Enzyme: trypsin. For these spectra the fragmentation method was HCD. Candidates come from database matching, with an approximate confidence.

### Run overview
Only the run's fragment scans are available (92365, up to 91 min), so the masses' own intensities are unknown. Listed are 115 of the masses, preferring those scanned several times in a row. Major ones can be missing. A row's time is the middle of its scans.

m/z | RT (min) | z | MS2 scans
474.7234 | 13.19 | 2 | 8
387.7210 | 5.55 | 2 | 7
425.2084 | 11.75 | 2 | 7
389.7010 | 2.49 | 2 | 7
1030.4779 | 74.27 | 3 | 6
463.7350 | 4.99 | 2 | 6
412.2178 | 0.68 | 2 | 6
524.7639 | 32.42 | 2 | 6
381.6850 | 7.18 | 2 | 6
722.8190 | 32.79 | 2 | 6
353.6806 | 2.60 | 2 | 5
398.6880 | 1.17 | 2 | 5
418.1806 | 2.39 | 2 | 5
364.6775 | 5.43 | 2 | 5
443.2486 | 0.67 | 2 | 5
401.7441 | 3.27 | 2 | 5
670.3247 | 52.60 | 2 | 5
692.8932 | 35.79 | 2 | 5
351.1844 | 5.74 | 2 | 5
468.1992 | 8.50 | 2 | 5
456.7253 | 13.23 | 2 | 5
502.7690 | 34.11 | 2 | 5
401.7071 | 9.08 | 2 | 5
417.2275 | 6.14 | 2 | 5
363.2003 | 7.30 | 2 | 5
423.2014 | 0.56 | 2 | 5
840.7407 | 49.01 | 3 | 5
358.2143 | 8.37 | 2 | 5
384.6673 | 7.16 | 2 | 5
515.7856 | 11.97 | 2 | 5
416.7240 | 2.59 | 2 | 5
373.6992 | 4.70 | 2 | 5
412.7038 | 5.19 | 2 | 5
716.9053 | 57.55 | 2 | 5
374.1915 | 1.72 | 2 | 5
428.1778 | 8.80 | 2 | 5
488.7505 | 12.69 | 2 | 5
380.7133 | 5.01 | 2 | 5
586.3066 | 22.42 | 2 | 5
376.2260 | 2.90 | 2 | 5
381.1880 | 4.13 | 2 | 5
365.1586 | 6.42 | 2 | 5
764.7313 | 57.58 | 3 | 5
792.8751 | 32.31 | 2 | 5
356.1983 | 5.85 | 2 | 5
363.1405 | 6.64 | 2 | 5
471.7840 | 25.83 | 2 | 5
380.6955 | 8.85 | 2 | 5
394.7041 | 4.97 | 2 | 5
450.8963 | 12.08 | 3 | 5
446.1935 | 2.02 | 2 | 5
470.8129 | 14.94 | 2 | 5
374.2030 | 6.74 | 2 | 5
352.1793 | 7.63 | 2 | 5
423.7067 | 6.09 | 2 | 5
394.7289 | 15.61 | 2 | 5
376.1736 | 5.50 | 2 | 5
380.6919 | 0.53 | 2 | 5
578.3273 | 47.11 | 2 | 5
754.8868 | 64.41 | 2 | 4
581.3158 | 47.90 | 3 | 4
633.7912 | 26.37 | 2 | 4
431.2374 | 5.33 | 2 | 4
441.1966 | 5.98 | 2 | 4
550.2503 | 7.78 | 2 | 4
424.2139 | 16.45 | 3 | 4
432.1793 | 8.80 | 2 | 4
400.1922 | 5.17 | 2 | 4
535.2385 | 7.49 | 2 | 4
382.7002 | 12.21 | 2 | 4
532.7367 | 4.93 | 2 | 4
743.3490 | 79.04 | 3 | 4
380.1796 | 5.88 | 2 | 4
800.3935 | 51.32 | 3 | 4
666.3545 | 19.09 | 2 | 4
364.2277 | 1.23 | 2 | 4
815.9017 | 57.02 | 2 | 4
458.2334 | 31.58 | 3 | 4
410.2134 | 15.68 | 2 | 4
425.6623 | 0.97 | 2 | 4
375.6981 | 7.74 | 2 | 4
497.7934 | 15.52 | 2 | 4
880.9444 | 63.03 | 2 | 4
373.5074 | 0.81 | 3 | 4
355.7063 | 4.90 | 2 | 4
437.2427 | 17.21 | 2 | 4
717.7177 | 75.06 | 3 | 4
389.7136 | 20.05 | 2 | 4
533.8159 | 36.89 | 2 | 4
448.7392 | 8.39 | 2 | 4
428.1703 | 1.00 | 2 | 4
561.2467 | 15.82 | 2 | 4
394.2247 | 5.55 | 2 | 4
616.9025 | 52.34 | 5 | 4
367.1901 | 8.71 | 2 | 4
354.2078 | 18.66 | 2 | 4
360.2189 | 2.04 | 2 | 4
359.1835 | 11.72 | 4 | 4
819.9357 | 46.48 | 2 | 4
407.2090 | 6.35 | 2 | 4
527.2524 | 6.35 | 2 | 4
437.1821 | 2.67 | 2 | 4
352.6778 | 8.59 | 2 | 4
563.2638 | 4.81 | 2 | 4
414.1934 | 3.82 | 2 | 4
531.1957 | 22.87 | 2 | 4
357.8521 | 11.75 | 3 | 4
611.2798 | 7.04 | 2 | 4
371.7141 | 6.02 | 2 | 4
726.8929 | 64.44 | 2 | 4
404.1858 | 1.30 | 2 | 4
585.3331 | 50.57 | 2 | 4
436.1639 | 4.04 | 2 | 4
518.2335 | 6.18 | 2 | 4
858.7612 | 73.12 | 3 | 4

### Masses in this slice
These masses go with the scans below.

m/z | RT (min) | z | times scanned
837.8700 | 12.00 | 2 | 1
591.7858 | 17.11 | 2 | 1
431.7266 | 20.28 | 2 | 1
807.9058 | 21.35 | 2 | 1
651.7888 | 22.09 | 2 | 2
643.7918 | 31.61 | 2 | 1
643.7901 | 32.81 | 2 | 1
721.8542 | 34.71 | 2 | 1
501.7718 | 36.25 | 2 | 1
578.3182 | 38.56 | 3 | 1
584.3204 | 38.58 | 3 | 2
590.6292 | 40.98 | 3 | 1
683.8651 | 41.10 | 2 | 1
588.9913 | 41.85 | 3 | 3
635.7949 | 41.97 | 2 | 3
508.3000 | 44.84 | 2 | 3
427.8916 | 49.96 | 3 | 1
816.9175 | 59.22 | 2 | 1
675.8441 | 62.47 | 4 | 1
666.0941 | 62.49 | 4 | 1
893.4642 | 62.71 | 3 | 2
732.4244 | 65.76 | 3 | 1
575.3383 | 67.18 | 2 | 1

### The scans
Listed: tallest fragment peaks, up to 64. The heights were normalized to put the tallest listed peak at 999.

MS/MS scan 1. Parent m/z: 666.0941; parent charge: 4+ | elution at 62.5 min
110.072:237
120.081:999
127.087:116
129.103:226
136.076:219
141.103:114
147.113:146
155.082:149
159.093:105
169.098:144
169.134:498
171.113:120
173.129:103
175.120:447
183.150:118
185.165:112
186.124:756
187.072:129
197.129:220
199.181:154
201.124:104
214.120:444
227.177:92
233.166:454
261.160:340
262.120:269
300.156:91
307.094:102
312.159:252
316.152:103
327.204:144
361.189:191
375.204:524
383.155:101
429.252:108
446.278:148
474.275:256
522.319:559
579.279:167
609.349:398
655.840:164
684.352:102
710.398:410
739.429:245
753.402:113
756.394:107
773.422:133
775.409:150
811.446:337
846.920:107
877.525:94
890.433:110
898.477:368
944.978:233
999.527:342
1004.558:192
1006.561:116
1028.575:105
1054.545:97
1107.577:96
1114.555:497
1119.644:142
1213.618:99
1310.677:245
Identified fragments:
- y1, 175.120
- y4, 522.319
- y5, 609.349
- y6, 710.398
- y7, 811.446
- y8, 898.477
- y9, 999.527
- y10, 1114.555
- y11, 1213.618
- y12, 1310.677
- y12^2, 655.840
- y13^2, 684.352
- y16^2, 846.920
- y18^2, 944.978
- b2, 261.160
- b3, 375.204
- b4, 474.275
- b7, 773.422
- b7-NH3, 756.394
- a2, 233.166
- a4, 446.278
- internal-GP-CO, 127.087
- internal-GP, 155.082
- internal-PV-CO, 169.134
- internal-LG, 171.113
- internal-NV-CO, 186.124
- internal-GE, 187.072
- internal-PV, 197.129
- internal-NV, 214.120
- internal-FN, 262.120
- internal-LGE, 300.156
- internal-PVD, 312.159
- internal-VDT, 316.152
- internal-NVL, 327.204
- internal-FNV, 361.189
- internal-DN(-nh3)LG, 383.155
- internal-PVDN(-nh3)LG, 579.279
- H immonium, 110.072
- F immonium, 120.081
Best candidate: IFNVLGEPVDN(-nh3)LGPVDTSTTSPIHR
Match probability: 0.70

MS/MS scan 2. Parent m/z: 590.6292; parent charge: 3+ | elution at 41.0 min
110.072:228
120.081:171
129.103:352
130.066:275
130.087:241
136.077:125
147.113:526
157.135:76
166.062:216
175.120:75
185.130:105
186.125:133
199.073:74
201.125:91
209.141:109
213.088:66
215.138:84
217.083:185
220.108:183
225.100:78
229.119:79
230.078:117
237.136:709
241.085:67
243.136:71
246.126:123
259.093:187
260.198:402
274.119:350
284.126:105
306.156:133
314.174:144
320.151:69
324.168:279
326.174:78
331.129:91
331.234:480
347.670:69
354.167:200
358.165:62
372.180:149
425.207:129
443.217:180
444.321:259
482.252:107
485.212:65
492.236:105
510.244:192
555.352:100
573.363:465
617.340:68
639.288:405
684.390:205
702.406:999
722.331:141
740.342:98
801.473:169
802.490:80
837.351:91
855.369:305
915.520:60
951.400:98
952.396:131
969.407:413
Identified fragments:
- y1, 147.113
- y2, 260.198
- y3, 331.234
- y4, 444.321
- y5, 573.363
- y6, 702.406
- y7, 801.473
- y8, 915.520
- b2, 237.136
- b3, 324.168
- b4, 510.244
- b5, 639.288
- b5^2, 320.151
- b6, 740.342
- b7, 855.369
- b8, 969.407
- b8^2, 485.212
- y1-H2O, 129.103
- y1-NH3, 130.087
- y5-H2O, 555.352
- y6-H2O, 684.390
- b3-H2O, 306.156
- b4-H2O, 492.236
- b6-H2O, 722.331
- b7-H2O, 837.351
- b8-H2O, 951.400
- b8-NH3, 952.396
- a2, 209.141
- a4, 482.252
- internal-IA-CO, 157.135
- internal-IA, 185.130
- internal-TD-H2O, 199.073
- internal-VE-CO, 201.125
- internal-EI-CO, 215.138
- internal-TD, 217.083
- internal-HS, 225.100
- internal-VE, 229.119
- internal-DN, 230.078
- internal-EE-H2O, 241.085
- internal-EI, 243.136
- internal-SW-CO, 246.126
- internal-EE, 259.093
- internal-SW, 274.119
- internal-EIA, 314.174
- internal-TDN, 331.129
- internal-EEI-H2O, 354.167
- internal-VEE, 358.165
- internal-EEI, 372.180
- internal-EEIA, 443.217
- H immonium, 110.072
Best candidate: VHSWETDNVEEIALK
Match probability: 0.75

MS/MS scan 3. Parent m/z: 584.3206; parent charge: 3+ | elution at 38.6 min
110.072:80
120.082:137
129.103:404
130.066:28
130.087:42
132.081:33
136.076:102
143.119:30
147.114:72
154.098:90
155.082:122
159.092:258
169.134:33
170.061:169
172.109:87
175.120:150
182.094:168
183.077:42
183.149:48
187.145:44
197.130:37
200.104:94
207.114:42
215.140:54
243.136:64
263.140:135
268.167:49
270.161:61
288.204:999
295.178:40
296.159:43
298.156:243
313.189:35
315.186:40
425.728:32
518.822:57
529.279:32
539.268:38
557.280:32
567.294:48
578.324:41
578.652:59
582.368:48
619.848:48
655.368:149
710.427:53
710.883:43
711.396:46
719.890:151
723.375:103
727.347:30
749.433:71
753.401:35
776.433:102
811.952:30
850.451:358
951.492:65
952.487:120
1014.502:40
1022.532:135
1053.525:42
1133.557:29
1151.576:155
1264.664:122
Identified fragments:
- y1, 175.120
- y2, 288.204
- y6, 710.427
- y9^2, 518.822
- y11^2, 619.848
- y12^2, 655.368
- y13^2, 719.890
- y14^2, 776.433
- y15^2, 811.952
- b2, 200.104
- b3, 313.189
- y13-H2O^2, 710.883
- b2-H2O, 182.094
- b2-NH3, 183.077
- b3-H2O, 295.178
- b3-NH3, 296.159
- b14-H2O^2, 723.375
- a2, 172.109
- p-H2O^3, 578.324
- p-NH3^3, 578.652
Best candidate: QAIEASDAVRPIPDIR
Match probability: 0.99

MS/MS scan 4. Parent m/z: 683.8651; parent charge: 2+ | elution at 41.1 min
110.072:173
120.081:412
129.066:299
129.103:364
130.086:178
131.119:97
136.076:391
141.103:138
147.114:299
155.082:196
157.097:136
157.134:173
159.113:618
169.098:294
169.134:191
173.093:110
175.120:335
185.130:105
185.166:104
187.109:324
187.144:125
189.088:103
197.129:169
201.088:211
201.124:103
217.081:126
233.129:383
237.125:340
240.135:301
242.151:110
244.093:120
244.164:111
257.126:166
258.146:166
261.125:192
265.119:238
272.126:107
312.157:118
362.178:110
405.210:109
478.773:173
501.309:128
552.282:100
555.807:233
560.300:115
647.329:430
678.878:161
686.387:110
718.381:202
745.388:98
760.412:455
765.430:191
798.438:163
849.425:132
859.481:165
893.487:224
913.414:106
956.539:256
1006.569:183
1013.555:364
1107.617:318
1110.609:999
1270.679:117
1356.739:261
Identified fragments:
- y1, 175.120
- y4, 560.300
- y5, 647.329
- y6, 760.412
- y7, 859.481
- y8, 956.539
- y8^2, 478.773
- y9, 1013.555
- y10, 1110.609
- y10^2, 555.807
- b2, 129.066
- b3, 257.126
Best candidate: GAQPGPVLSWAQR
Match probability: 0.99

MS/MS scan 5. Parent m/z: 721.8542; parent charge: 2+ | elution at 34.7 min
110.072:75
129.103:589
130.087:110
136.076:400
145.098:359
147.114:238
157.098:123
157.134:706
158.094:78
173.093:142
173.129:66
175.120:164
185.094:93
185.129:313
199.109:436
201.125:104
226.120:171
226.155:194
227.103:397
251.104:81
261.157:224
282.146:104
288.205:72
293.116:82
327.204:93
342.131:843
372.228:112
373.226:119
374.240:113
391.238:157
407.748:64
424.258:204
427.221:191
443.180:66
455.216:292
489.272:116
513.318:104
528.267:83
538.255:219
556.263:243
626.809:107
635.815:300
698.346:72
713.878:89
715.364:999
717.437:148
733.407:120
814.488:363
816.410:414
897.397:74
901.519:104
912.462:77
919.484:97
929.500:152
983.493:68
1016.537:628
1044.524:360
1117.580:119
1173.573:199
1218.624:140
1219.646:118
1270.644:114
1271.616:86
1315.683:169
Identified fragments:
- y1, 147.114
- y2, 261.157
- y4, 489.272
- y6, 715.364
- y7, 816.410
- y8, 929.500
- y9, 1044.524
- y10, 1173.573
- y11^2, 635.815
- b2, 173.093
- y1-H2O, 129.103
- y1-NH3, 130.087
- y6-NH3, 698.346
- y8-NH3, 912.462
- y11-H2O^2, 626.809
- a2, 145.098
- internal-PED, 342.131
- internal-DLTP, 427.221
- internal-PEDL, 455.216
- internal-PEDLT, 556.263
Best candidate: TAPEDLTPEEVNK
Match probability: 0.99
Probably co-isolated: KPTTPWGYPALGR, charge 2, m/z 722.39; its peaks: y1 175.120, b2 226.155, b3 327.204, y5 513.318, y7 733.407, y8 919.484, y9 1016.537, y10 1117.580, y12 1315.683

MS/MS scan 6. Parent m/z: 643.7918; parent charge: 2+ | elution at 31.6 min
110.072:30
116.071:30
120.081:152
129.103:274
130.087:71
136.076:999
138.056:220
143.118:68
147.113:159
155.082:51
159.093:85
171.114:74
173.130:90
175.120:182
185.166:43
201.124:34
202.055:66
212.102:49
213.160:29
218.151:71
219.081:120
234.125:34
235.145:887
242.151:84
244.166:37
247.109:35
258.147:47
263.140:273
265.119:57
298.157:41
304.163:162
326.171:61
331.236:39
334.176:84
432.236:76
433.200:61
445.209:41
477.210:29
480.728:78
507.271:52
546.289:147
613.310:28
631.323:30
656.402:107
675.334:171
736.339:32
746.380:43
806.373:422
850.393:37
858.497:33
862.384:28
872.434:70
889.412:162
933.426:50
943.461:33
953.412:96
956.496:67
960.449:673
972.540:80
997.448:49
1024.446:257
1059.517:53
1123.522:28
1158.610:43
Identified fragments:
- y1, 175.120
- y2, 304.163
- y4, 546.289
- y5, 675.334
- y6, 806.373
- y7, 953.412
- y7^2, 477.210
- y8, 1024.446
- y9, 1123.522
- b2, 263.140
- b3, 334.176
- y7-CH4SO, 889.412
- y7-CH4SO^2, 445.209
- y8-CH4SO, 960.449
- y9-CH4SO, 1059.517
- a2, 235.145
- internal-VA-CO, 143.118
- internal-VA, 171.114
- internal-AM(ox), 219.081
- Y immonium, 136.076
Best candidate: YVAM(ox)MELEER
Match probability: 0.99

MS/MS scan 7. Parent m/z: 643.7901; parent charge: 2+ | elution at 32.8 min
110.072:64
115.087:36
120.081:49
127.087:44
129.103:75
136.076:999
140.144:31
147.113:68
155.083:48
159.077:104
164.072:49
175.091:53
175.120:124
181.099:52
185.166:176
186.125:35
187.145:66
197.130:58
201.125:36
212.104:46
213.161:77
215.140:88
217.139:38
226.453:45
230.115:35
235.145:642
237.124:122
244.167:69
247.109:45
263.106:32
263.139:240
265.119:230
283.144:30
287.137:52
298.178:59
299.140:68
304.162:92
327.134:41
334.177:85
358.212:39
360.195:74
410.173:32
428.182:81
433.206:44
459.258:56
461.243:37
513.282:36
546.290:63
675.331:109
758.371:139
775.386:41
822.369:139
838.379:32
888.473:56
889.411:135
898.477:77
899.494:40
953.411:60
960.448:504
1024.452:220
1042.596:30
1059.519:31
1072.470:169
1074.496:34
Same precursor as scan 6. A modification may sit on another residue here, which would move the fragments between the two sites. The peaks in common include that scan's b2, b3, y1, y2, y4, y5, y7 and y8.
Identified fragments:
- y1, 175.120
- y2, 304.162
- y3, 433.206
- y4, 546.290
- y5, 675.331
- y6, 822.369
- y7, 953.411
- y8, 1024.452
- b2, 263.139
- b3, 334.177
- y2-NH3, 287.137
- y6-CH4SO, 758.371
- y7-CH4SO, 889.411
- y8-CH4SO, 960.448
- y9-CH4SO, 1059.519
- a2, 235.145
- Y immonium, 136.076
Best candidate: YVAMM(ox)ELEER
Match probability: 0.99

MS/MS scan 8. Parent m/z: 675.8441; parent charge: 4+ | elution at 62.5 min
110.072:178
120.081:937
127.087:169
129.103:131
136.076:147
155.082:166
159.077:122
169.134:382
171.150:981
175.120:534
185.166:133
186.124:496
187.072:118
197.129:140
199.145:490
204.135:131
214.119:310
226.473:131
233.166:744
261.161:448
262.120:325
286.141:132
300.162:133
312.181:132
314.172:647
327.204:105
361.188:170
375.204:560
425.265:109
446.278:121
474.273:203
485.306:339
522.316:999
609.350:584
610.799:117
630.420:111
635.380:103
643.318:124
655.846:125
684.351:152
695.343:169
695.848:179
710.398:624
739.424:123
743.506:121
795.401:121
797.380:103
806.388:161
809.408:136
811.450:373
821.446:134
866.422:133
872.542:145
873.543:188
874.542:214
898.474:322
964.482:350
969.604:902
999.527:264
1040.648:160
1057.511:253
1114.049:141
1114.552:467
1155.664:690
Identified fragments:
- y1, 175.120
- y2, 312.181
- y3, 425.265
- y4, 522.316
- y5, 609.350
- y6, 710.398
- y7, 811.450
- y8, 898.474
- y8^3, 300.162
- y9, 999.527
- y10, 1114.552
- y12^2, 655.846
- y13^2, 684.351
- y16^2, 866.422
- y18^2, 964.482
- y18^3, 643.318
- y20^2, 1057.511
- y21^2, 1114.049
- b2, 261.161
- b3, 375.204
- b4, 474.273
- a2, 233.166
- a4, 446.278
- internal-GP-CO, 127.087
- internal-GP, 155.082
- internal-GE-CO, 159.077
- internal-PV-CO, 169.134
- internal-NV-CO, 186.124
- internal-GE, 187.072
- internal-PV, 197.129
- internal-NV, 214.119
- internal-FN, 262.120
- internal-TSP, 286.141
- internal-NVL, 327.204
- internal-FNV, 361.188
- H immonium, 110.072
- F immonium, 120.081
Best candidate: IFNVLGEPVDNLGPVDTSTTSPIHR and a sodium ion in place of a proton (+21.982 Da), position not fixed by the fragments
Match probability: 0.90

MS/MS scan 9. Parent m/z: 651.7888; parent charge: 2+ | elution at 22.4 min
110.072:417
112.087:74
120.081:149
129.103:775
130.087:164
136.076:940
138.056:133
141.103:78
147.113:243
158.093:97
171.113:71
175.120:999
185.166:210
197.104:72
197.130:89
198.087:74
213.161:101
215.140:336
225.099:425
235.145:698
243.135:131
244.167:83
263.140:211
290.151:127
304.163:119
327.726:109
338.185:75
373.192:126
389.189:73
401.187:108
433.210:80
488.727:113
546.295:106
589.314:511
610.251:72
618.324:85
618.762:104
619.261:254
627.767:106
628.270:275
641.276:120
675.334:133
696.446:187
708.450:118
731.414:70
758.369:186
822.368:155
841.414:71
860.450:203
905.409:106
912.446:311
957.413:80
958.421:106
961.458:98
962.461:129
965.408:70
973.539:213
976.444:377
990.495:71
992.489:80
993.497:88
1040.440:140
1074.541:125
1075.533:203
Against scan 6, the neutral mass is about 15.99 Da heavier. Shared peaks include that scan's b2, y1, y2, y4 and y5. Moved by the same mass: scan 6's y6 to 822.368, y8 to 1040.440.
Identified fragments:
- y1, 175.120
- y2, 304.163
- y3, 433.210
- y4, 546.295
- y5, 675.334
- y6, 822.368
- y8, 1040.440
- b2, 263.140
- y1-NH3, 158.093
- y6-CH4SO, 758.369
- y7-CH4SO, 905.409
- y8-CH4SO, 976.444
- a2, 235.145
- R-NH3 immonium, 112.087
- Y immonium, 136.076
Best candidate: YVAM(ox)M(ox)ELEER
Match probability: 0.99

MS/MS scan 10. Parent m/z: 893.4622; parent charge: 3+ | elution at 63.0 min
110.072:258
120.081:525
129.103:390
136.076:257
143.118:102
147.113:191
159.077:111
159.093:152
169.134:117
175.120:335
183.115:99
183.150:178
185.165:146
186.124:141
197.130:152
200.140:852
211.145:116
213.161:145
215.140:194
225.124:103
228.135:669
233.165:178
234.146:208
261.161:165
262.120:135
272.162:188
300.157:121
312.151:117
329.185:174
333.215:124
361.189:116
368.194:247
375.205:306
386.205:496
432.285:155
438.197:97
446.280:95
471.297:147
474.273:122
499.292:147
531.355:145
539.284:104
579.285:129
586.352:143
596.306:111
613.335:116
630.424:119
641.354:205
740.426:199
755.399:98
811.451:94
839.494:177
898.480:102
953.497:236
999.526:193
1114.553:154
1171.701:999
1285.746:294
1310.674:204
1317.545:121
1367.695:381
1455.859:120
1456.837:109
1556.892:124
Compared with scan 8, this peptide measures about 21.98 Da lighter. The peaks in common include scan 8's b2, b3, b4, y1, y7, y8, y9 and y10. Moved by the same mass, divided by the ion's charge: that scan's y18^2 to 953.497.
Identified fragments:
- y1, 175.120
- y7, 811.451
- y8, 898.480
- y9, 999.526
- y10, 1114.553
- y12, 1310.674
- y13, 1367.695
- y18^2, 953.497
- b2, 261.161
- b3, 375.205
- b4, 474.273
- a2, 233.165
- a4, 446.280
- internal-LGE, 300.157
- internal-FNV, 361.189
- internal-PVDNL, 539.284
- internal-PVDNLG, 596.306
- H immonium, 110.072
- F immonium, 120.081
Best candidate: IFNVLGEPVDNLGPVDTSTTSPIHR
Match probability: 0.90
Probably co-isolated: NITGLNPETTLVVVVSK, charge 2, m/z 892.51; its peaks: y1 147.113, b2 228.135, y2 234.146, b3 329.185, y3 333.215, b4 386.205, y4 432.285, b5 499.292, y5 531.355, b6 613.335, y6 630.424, y11 1171.701, y12 1285.746, y15 1556.892

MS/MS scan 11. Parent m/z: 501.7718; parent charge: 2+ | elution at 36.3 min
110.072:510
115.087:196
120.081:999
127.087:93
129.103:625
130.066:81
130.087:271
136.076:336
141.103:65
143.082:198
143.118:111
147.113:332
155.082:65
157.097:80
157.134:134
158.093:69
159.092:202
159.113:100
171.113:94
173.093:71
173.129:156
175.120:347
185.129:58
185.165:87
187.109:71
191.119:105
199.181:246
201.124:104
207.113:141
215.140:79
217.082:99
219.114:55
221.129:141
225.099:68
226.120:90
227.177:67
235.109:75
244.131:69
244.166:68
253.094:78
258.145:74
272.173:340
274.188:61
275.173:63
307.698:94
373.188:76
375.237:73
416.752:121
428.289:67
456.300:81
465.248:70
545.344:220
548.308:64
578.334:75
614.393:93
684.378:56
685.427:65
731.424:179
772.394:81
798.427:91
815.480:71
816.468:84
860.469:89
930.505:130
Identified fragments:
- y1, 175.120
- y2, 274.188
- y3, 375.237
- y5, 545.344
- y6, 731.424
- y7, 860.469
- b2, 143.082
- y1-NH3, 158.093
- a2, 115.087
- a3, 244.131
- W immonium, 159.092
Best candidate: AAEWGLTVR
Match probability: 0.99

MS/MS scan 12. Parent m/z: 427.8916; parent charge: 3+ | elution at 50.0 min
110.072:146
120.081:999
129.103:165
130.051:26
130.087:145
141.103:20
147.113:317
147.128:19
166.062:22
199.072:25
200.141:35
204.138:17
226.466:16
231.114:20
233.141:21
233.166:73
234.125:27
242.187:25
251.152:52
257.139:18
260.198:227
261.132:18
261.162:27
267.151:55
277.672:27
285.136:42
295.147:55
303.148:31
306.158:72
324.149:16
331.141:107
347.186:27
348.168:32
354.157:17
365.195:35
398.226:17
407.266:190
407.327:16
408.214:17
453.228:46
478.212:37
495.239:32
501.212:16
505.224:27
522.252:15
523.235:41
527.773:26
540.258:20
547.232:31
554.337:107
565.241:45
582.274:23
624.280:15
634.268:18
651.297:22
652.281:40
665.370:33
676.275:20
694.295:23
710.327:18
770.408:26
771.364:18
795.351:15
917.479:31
Identified fragments:
- y1, 147.113
- y2, 260.198
- y3, 407.266
- y3^2, 204.138
- y4, 554.337
- y4^2, 277.672
- y6, 770.408
- y7, 917.479
- y8^2, 527.773
- b3, 365.195
- y1-H2O, 129.103
- y1-NH3, 130.087
- y2-H2O, 242.187
- y5-H2O, 665.370
- b3-H2O, 347.186
- b3-NH3, 348.168
- b4-NH3, 495.239
- b5-NH3, 582.274
- b6-H2O, 710.327
- a2, 200.141
- internal-FL-CO, 233.166
- internal-LH, 251.152
- internal-HF-CO, 257.139
- internal-FL, 261.162
- internal-FF-CO, 267.151
- internal-HF, 285.136
- internal-FF, 295.147
- internal-HFSE, 501.212
- H immonium, 110.072
- F immonium, 120.081
Best candidate: NLHFSEFFLK
Match probability: 0.99

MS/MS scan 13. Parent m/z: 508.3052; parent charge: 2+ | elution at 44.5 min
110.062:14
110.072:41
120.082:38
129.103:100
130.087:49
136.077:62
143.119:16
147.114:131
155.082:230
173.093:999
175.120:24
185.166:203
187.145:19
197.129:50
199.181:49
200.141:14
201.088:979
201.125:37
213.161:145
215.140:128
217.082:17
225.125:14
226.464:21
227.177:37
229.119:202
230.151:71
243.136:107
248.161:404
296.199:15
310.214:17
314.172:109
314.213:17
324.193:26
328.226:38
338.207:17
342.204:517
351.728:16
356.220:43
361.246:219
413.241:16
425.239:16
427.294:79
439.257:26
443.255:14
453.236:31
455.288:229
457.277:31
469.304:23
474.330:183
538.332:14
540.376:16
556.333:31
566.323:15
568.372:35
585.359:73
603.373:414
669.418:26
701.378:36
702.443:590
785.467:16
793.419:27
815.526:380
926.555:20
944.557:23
Identified fragments:
- y1, 147.114
- y2, 248.161
- y3, 361.246
- y4, 474.330
- y5, 603.373
- y6, 702.443
- y6^2, 351.728
- y7, 815.526
- b2, 201.088
- b3, 314.172
- b4, 413.241
- y1-H2O, 129.103
- y1-NH3, 130.087
- y2-H2O, 230.151
- y5-H2O, 585.359
- y8-H2O, 926.555
- a2, 173.093
- internal-IV-CO, 185.166
- internal-IT-CO, 187.145
- internal-IT-H2O, 197.129
- internal-LI-CO, 199.181
- internal-VE-CO, 201.125
- internal-IV, 213.161
- internal-IT, 215.140
- internal-EI-H2O, 225.125
- internal-LI, 227.177
- internal-VE, 229.119
- internal-EI, 243.136
- internal-LIT-H2O, 310.214
- internal-EIV-H2O, 324.193
- internal-LIT, 328.226
- internal-ELI-H2O, 338.207
- internal-EIV, 342.204
- internal-ELI, 356.220
- internal-IVEL, 455.288
Best candidate: AEIVELITK
Match probability: 0.99

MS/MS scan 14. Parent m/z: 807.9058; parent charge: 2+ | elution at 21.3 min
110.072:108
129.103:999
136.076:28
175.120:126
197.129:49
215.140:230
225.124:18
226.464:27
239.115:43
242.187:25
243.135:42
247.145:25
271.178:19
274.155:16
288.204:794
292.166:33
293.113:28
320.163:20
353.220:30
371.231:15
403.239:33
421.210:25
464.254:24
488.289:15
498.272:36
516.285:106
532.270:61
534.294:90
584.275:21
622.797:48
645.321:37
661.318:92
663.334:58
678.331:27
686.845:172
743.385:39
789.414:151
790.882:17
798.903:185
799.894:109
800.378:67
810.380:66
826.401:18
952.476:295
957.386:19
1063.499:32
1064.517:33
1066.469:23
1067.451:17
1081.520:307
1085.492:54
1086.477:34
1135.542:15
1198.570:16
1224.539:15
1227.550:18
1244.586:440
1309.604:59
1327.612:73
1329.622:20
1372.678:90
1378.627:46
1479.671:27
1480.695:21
Identified fragments:
- y1, 175.120
- y2, 288.204
- y4, 532.270
- y5, 661.318
- y6, 789.414
- y7, 952.476
- y8, 1081.520
- y9, 1244.586
- y9^2, 622.797
- y10, 1372.678
- y10^2, 686.845
- y11^2, 743.385
- b2, 243.135
- b3, 371.231
- b4, 534.294
- b5, 663.334
- b6, 826.401
- b10, 1327.612
- y2-NH3, 271.178
- y9-NH3, 1227.550
- y10-NH3^2, 678.331
- b2-H2O, 225.124
- b3-H2O, 353.220
- b4-H2O, 516.285
- b5-H2O, 645.321
- b10-H2O, 1309.604
- a2, 215.140
- p-H2O^2, 798.903
- internal-IK, 242.187
- internal-KY, 292.166
- internal-YE, 293.113
- internal-KYE, 421.210
- internal-KYEY, 584.275
- Y immonium, 136.076
Best candidate: EIKYEYKEEDLR
Match probability: 0.99

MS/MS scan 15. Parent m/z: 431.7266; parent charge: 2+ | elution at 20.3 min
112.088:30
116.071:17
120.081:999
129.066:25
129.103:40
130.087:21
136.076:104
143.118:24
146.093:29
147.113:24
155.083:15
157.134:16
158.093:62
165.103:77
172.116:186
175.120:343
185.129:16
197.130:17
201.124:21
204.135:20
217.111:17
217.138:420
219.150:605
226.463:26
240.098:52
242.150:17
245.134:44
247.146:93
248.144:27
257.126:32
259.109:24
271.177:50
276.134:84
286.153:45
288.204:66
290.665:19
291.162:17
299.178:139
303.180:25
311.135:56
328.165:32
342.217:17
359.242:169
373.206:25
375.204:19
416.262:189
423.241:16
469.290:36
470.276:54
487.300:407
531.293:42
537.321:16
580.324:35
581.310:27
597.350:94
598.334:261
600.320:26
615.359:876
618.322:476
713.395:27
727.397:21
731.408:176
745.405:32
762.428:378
Identified fragments:
- y1, 175.120
- y2, 303.180
- y3, 416.262
- y4, 531.293
- y5, 618.322
- y6, 731.408
- b2, 245.134
- y1-NH3, 158.093
- y2-NH3, 286.153
- y5-H2O, 600.320
- y6-H2O, 713.395
- a2, 217.138
- R-NH3 immonium, 112.088
Best candidate: MLSDIQR
Match probability: 0.99

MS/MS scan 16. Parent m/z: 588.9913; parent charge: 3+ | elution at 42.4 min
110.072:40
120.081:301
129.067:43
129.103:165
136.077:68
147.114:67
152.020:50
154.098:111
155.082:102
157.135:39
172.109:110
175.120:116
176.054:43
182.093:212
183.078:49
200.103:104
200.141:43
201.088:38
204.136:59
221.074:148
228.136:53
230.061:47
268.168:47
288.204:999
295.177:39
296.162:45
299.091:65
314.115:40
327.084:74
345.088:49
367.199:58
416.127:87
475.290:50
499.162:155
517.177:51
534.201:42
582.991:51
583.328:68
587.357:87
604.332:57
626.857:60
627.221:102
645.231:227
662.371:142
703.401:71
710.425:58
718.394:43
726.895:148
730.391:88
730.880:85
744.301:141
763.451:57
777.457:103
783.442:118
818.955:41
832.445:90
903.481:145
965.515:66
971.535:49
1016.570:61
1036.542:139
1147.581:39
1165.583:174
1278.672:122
Compared with scan 3, the neutral mass is about 14.01 Da heavier. Recurring here: scan 3's b2, y1, y2 and y6. Moved by the same mass, divided by the ion's charge: that scan's y11^2 to 626.857, y12^2 to 662.371, y13^2 to 726.895, y14^2 to 783.442, y15^2 to 818.955.
Identified fragments:
- y1, 175.120
- y2, 288.204
- y6, 710.425
- y11^2, 626.857
- y12^2, 662.371
- y13^2, 726.895
- y14^2, 783.442
- y15^2, 818.955
- b2, 200.103
- b2-H2O, 182.093
- b2-NH3, 183.078
- b3-H2O, 295.177
- b3-NH3, 296.162
- b14-H2O^2, 730.391
- b14-NH3^2, 730.880
- a2, 172.109
- p-H2O^3, 582.991
- internal-EA, 201.088
- p-H2O^3 isotope, 583.328
Best candidate: QAIEASD(me)AVRPIPDIR
Match probability: 0.60
Alternatives: QAIEASDAVR(me)PIPDIR, 0.25

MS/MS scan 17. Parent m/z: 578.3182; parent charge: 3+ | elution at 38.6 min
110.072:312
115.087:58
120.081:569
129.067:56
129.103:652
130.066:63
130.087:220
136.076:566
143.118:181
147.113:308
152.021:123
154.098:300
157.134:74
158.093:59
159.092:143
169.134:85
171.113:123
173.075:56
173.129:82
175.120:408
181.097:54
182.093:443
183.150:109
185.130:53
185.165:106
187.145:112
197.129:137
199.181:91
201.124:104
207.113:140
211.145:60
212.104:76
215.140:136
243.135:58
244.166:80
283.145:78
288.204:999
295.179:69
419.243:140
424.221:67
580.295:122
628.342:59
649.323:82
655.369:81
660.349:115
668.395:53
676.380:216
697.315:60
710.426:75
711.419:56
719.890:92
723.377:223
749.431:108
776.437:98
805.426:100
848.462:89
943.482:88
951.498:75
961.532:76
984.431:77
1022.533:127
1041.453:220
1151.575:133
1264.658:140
Identified fragments: none
Best candidate: no peptide assigned

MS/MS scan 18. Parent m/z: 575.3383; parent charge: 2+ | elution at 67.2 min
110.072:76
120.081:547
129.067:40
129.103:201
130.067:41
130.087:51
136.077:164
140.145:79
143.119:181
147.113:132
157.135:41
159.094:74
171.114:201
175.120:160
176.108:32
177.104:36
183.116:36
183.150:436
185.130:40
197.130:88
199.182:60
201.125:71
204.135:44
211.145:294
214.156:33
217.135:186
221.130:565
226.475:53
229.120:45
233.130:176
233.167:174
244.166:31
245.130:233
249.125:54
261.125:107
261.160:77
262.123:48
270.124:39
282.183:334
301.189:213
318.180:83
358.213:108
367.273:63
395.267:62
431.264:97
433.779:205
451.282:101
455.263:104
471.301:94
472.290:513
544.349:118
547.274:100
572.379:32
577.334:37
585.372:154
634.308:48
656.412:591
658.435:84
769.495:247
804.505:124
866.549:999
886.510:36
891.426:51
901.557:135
Identified fragments:
- y1, 147.113
- y2, 261.160
- y3, 318.180
- y4, 431.264
- y5, 544.349
- y7, 804.505
- y8, 901.557
- y8^2, 451.282
- b2, 249.125
- y1-H2O, 129.103
- y1-NH3, 130.087
- a2, 221.130
- internal-PFI, 358.213
- internal-PFIL, 471.301
- F immonium, 120.081
Best candidate: TFPFILLGNK
Match probability: 0.99

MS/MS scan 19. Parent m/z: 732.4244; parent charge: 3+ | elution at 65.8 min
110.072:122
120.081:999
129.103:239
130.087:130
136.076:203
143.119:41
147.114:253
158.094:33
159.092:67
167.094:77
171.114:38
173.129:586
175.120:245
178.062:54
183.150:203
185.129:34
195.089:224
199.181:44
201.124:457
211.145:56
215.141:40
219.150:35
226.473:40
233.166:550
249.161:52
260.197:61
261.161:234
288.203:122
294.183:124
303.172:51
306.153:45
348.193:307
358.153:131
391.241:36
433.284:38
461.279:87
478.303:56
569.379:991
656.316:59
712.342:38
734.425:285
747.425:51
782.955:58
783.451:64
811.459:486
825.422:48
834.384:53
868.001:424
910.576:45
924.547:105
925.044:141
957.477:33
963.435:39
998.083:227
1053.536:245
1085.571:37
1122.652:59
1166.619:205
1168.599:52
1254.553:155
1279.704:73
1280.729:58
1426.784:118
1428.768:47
Identified fragments:
- y1, 175.120
- y2, 288.203
- y5, 569.379
- y8, 910.576
- y10, 1122.652
- y13^2, 747.425
- y14^2, 782.955
- y15^2, 811.459
- y16^2, 868.001
- y17^2, 924.547
- y18^2, 998.083
- b2, 201.124
- b3, 348.193
- b4, 461.279
- y1-NH3, 158.094
- a2, 173.129
- a4, 433.284
- internal-IG-CO, 143.119
- internal-IG, 171.114
- internal-AL, 185.129
- internal-FI-CO, 233.166
- internal-FI, 261.161
- F immonium, 120.081
- y14^2 isotope, 783.451
- y17^2 isotope, 925.044
Best candidate: TVFIIGATNRPDIIDPALLR
Match probability: 0.99

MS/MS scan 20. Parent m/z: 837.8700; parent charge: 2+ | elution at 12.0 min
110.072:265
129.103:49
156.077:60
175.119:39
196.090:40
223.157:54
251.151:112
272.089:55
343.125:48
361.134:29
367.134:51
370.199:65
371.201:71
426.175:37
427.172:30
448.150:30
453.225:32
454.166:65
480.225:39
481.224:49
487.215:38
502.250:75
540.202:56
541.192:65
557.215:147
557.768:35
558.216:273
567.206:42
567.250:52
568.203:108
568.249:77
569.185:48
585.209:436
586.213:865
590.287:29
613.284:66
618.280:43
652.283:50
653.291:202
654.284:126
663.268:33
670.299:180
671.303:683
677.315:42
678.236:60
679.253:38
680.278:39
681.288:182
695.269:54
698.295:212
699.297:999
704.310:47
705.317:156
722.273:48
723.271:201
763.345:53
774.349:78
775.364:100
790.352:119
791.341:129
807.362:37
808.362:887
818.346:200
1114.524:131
Identified fragments:
- y4, 502.250
- y9, 1114.524
- y9^2, 557.768
- b4, 361.134
- y1-H2O, 129.103
- y5-H2O, 613.284
- b3-H2O, 272.089
- b4-H2O, 343.125
Best candidate: DSSAAEPEEKEPEEK
Match probability: 0.60

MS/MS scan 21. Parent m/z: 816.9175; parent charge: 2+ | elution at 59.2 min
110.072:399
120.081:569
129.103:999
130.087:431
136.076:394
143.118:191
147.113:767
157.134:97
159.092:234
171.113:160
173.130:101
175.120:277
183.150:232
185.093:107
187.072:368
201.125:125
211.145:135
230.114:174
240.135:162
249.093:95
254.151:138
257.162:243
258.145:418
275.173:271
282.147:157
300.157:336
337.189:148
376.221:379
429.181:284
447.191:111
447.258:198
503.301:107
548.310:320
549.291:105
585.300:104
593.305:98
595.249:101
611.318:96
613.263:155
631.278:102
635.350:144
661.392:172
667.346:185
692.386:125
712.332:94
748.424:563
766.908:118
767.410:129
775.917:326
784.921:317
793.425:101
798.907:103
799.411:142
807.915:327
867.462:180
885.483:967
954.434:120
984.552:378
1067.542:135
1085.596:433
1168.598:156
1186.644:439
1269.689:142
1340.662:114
Identified fragments:
- y1, 147.113
- y2, 275.173
- y3, 376.221
- y4, 447.258
- y5, 548.310
- y6, 661.392
- y7, 748.424
- y8, 885.483
- y9, 984.552
- y10, 1085.596
- y11, 1186.644
- y12^2, 667.346
- b2, 187.072
- b3, 300.157
- b4, 447.191
- y1-H2O, 129.103
- y1-NH3, 130.087
- y2-H2O, 257.162
- y2-NH3, 258.145
- y12-CH4SO, 1269.689
- y12-CH4SO^2, 635.350
- b3-H2O, 282.147
- b4-H2O, 429.181
- b6-H2O, 631.278
- b9-H2O, 954.434
- b13-H2O, 1340.662
- p-CH4SO^2, 784.921
- p-H2O^2, 807.915
- internal-GL-CO, 143.118
- internal-GL, 171.113
- internal-TV-CO, 173.130
- internal-TV, 201.125
- internal-TQ, 230.114
- internal-M(ox)T, 249.093
- H immonium, 110.072
Best candidate: EGLM(ox)TTVHSLTATQK
Match probability: 0.50
Alternatives: EGLM(ox)TTVHSITATQK, 0.50

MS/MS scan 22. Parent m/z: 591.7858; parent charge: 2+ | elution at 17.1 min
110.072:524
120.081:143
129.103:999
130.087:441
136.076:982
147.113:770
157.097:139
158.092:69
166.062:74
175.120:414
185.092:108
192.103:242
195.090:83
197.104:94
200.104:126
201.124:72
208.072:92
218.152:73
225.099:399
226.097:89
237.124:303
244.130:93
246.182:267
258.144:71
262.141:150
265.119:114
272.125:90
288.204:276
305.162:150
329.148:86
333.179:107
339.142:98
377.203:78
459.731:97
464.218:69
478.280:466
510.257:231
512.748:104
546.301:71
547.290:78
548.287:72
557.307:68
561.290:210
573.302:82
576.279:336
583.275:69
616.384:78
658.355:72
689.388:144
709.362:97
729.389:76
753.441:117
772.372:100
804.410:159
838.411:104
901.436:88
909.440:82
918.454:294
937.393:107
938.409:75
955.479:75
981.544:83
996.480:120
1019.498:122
Identified fragments:
- y1, 147.113
- y2, 246.182
- y5, 561.290
- y6, 689.388
- y7, 804.410
- y8, 918.454
- y8^2, 459.731
- y9, 1019.498
- y9^2, 510.257
- b2, 265.119
- b8, 937.393
- y1-H2O, 129.103
- y1-NH3, 130.087
- y8-NH3, 901.436
- a2, 237.124
- p-NH3^2, 583.275
- Y immonium, 136.076
Best candidate: YTNDKGEEVK
Match probability: 0.99

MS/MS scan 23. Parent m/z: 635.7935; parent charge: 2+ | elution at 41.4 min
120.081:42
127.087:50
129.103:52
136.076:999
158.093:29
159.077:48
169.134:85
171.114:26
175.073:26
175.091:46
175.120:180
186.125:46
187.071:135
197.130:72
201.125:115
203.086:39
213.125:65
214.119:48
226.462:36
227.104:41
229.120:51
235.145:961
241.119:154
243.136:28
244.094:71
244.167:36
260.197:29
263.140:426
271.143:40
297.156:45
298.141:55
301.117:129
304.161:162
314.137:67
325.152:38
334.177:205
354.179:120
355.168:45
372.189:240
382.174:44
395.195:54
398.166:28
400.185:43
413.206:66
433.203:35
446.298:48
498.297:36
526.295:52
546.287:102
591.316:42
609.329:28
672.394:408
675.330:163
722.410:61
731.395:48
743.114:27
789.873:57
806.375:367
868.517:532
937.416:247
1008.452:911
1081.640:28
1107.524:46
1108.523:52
Against scan 7, the neutral mass is about 15.99 Da lighter. The peaks in common include that scan's b2, b3, y1, y2, y3, y4 and y5. Moved by the same mass: that scan's y6 to 806.375, y7 to 937.416, y8 to 1008.452.
Identified fragments:
- y1, 175.120
- y2, 304.161
- y3, 433.203
- y4, 546.287
- y5, 675.330
- y6, 806.375
- y7, 937.416
- y8, 1008.452
- y9, 1107.524
- b2, 263.140
- b3, 334.177
- y1-NH3, 158.093
- a2, 235.145
- internal-VA, 171.114
- internal-AM-CO, 175.091
- internal-AM, 203.086
- internal-EL, 243.136
- Y immonium, 136.076
- y9 isotope, 1108.523
Best candidate: YVAMMELEER
Match probability: 0.99
Probably co-isolated: GEGGVPVPESVLK, charge 2, m/z 634.35; its peaks: b2 187.071, b3 244.094, y2 260.197, b4 301.117, b5 400.185, y4 446.298, y6 672.394, y8 868.517

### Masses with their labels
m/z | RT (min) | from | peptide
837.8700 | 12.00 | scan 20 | DSSAAEPEEKEPEEK (uncertain)
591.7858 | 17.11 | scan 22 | YTNDKGEEVK
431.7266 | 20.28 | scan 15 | MLSDIQR
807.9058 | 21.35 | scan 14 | EIKYEYKEEDLR
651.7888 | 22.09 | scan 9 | YVAM(ox)M(ox)ELEER
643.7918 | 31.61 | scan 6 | YVAM(ox)MELEER
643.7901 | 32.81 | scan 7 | YVAMM(ox)ELEER
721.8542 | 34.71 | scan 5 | TAPEDLTPEEVNK
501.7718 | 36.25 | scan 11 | AAEWGLTVR
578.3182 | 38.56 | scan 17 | unassigned
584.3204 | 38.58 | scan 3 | QAIEASDAVRPIPDIR
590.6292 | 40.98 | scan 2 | VHSWETDNVEEIALK (uncertain)
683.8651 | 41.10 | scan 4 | GAQPGPVLSWAQR
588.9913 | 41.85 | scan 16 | QAIEASD(me)AVRPIPDIR (site uncertain)
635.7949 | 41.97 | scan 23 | YVAMMELEER
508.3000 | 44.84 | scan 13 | AEIVELITK
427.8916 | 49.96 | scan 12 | NLHFSEFFLK
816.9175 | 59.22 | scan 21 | EGLM(ox)TTVHSLTATQK (I or L uncertain)
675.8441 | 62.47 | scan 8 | IFNVLGEPVDNLGPVDTSTTSPIHR and a sodium ion in place of a proton (+21.982 Da), position not fixed by the fragments
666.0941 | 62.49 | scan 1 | IFNVLGEPVDN(-nh3)LGPVDTSTTSPIHR (uncertain)
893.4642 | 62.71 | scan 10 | IFNVLGEPVDNLGPVDTSTTSPIHR
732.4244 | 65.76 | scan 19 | TVFIIGATNRPDIIDPALLR
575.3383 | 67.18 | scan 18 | TFPFILLGNK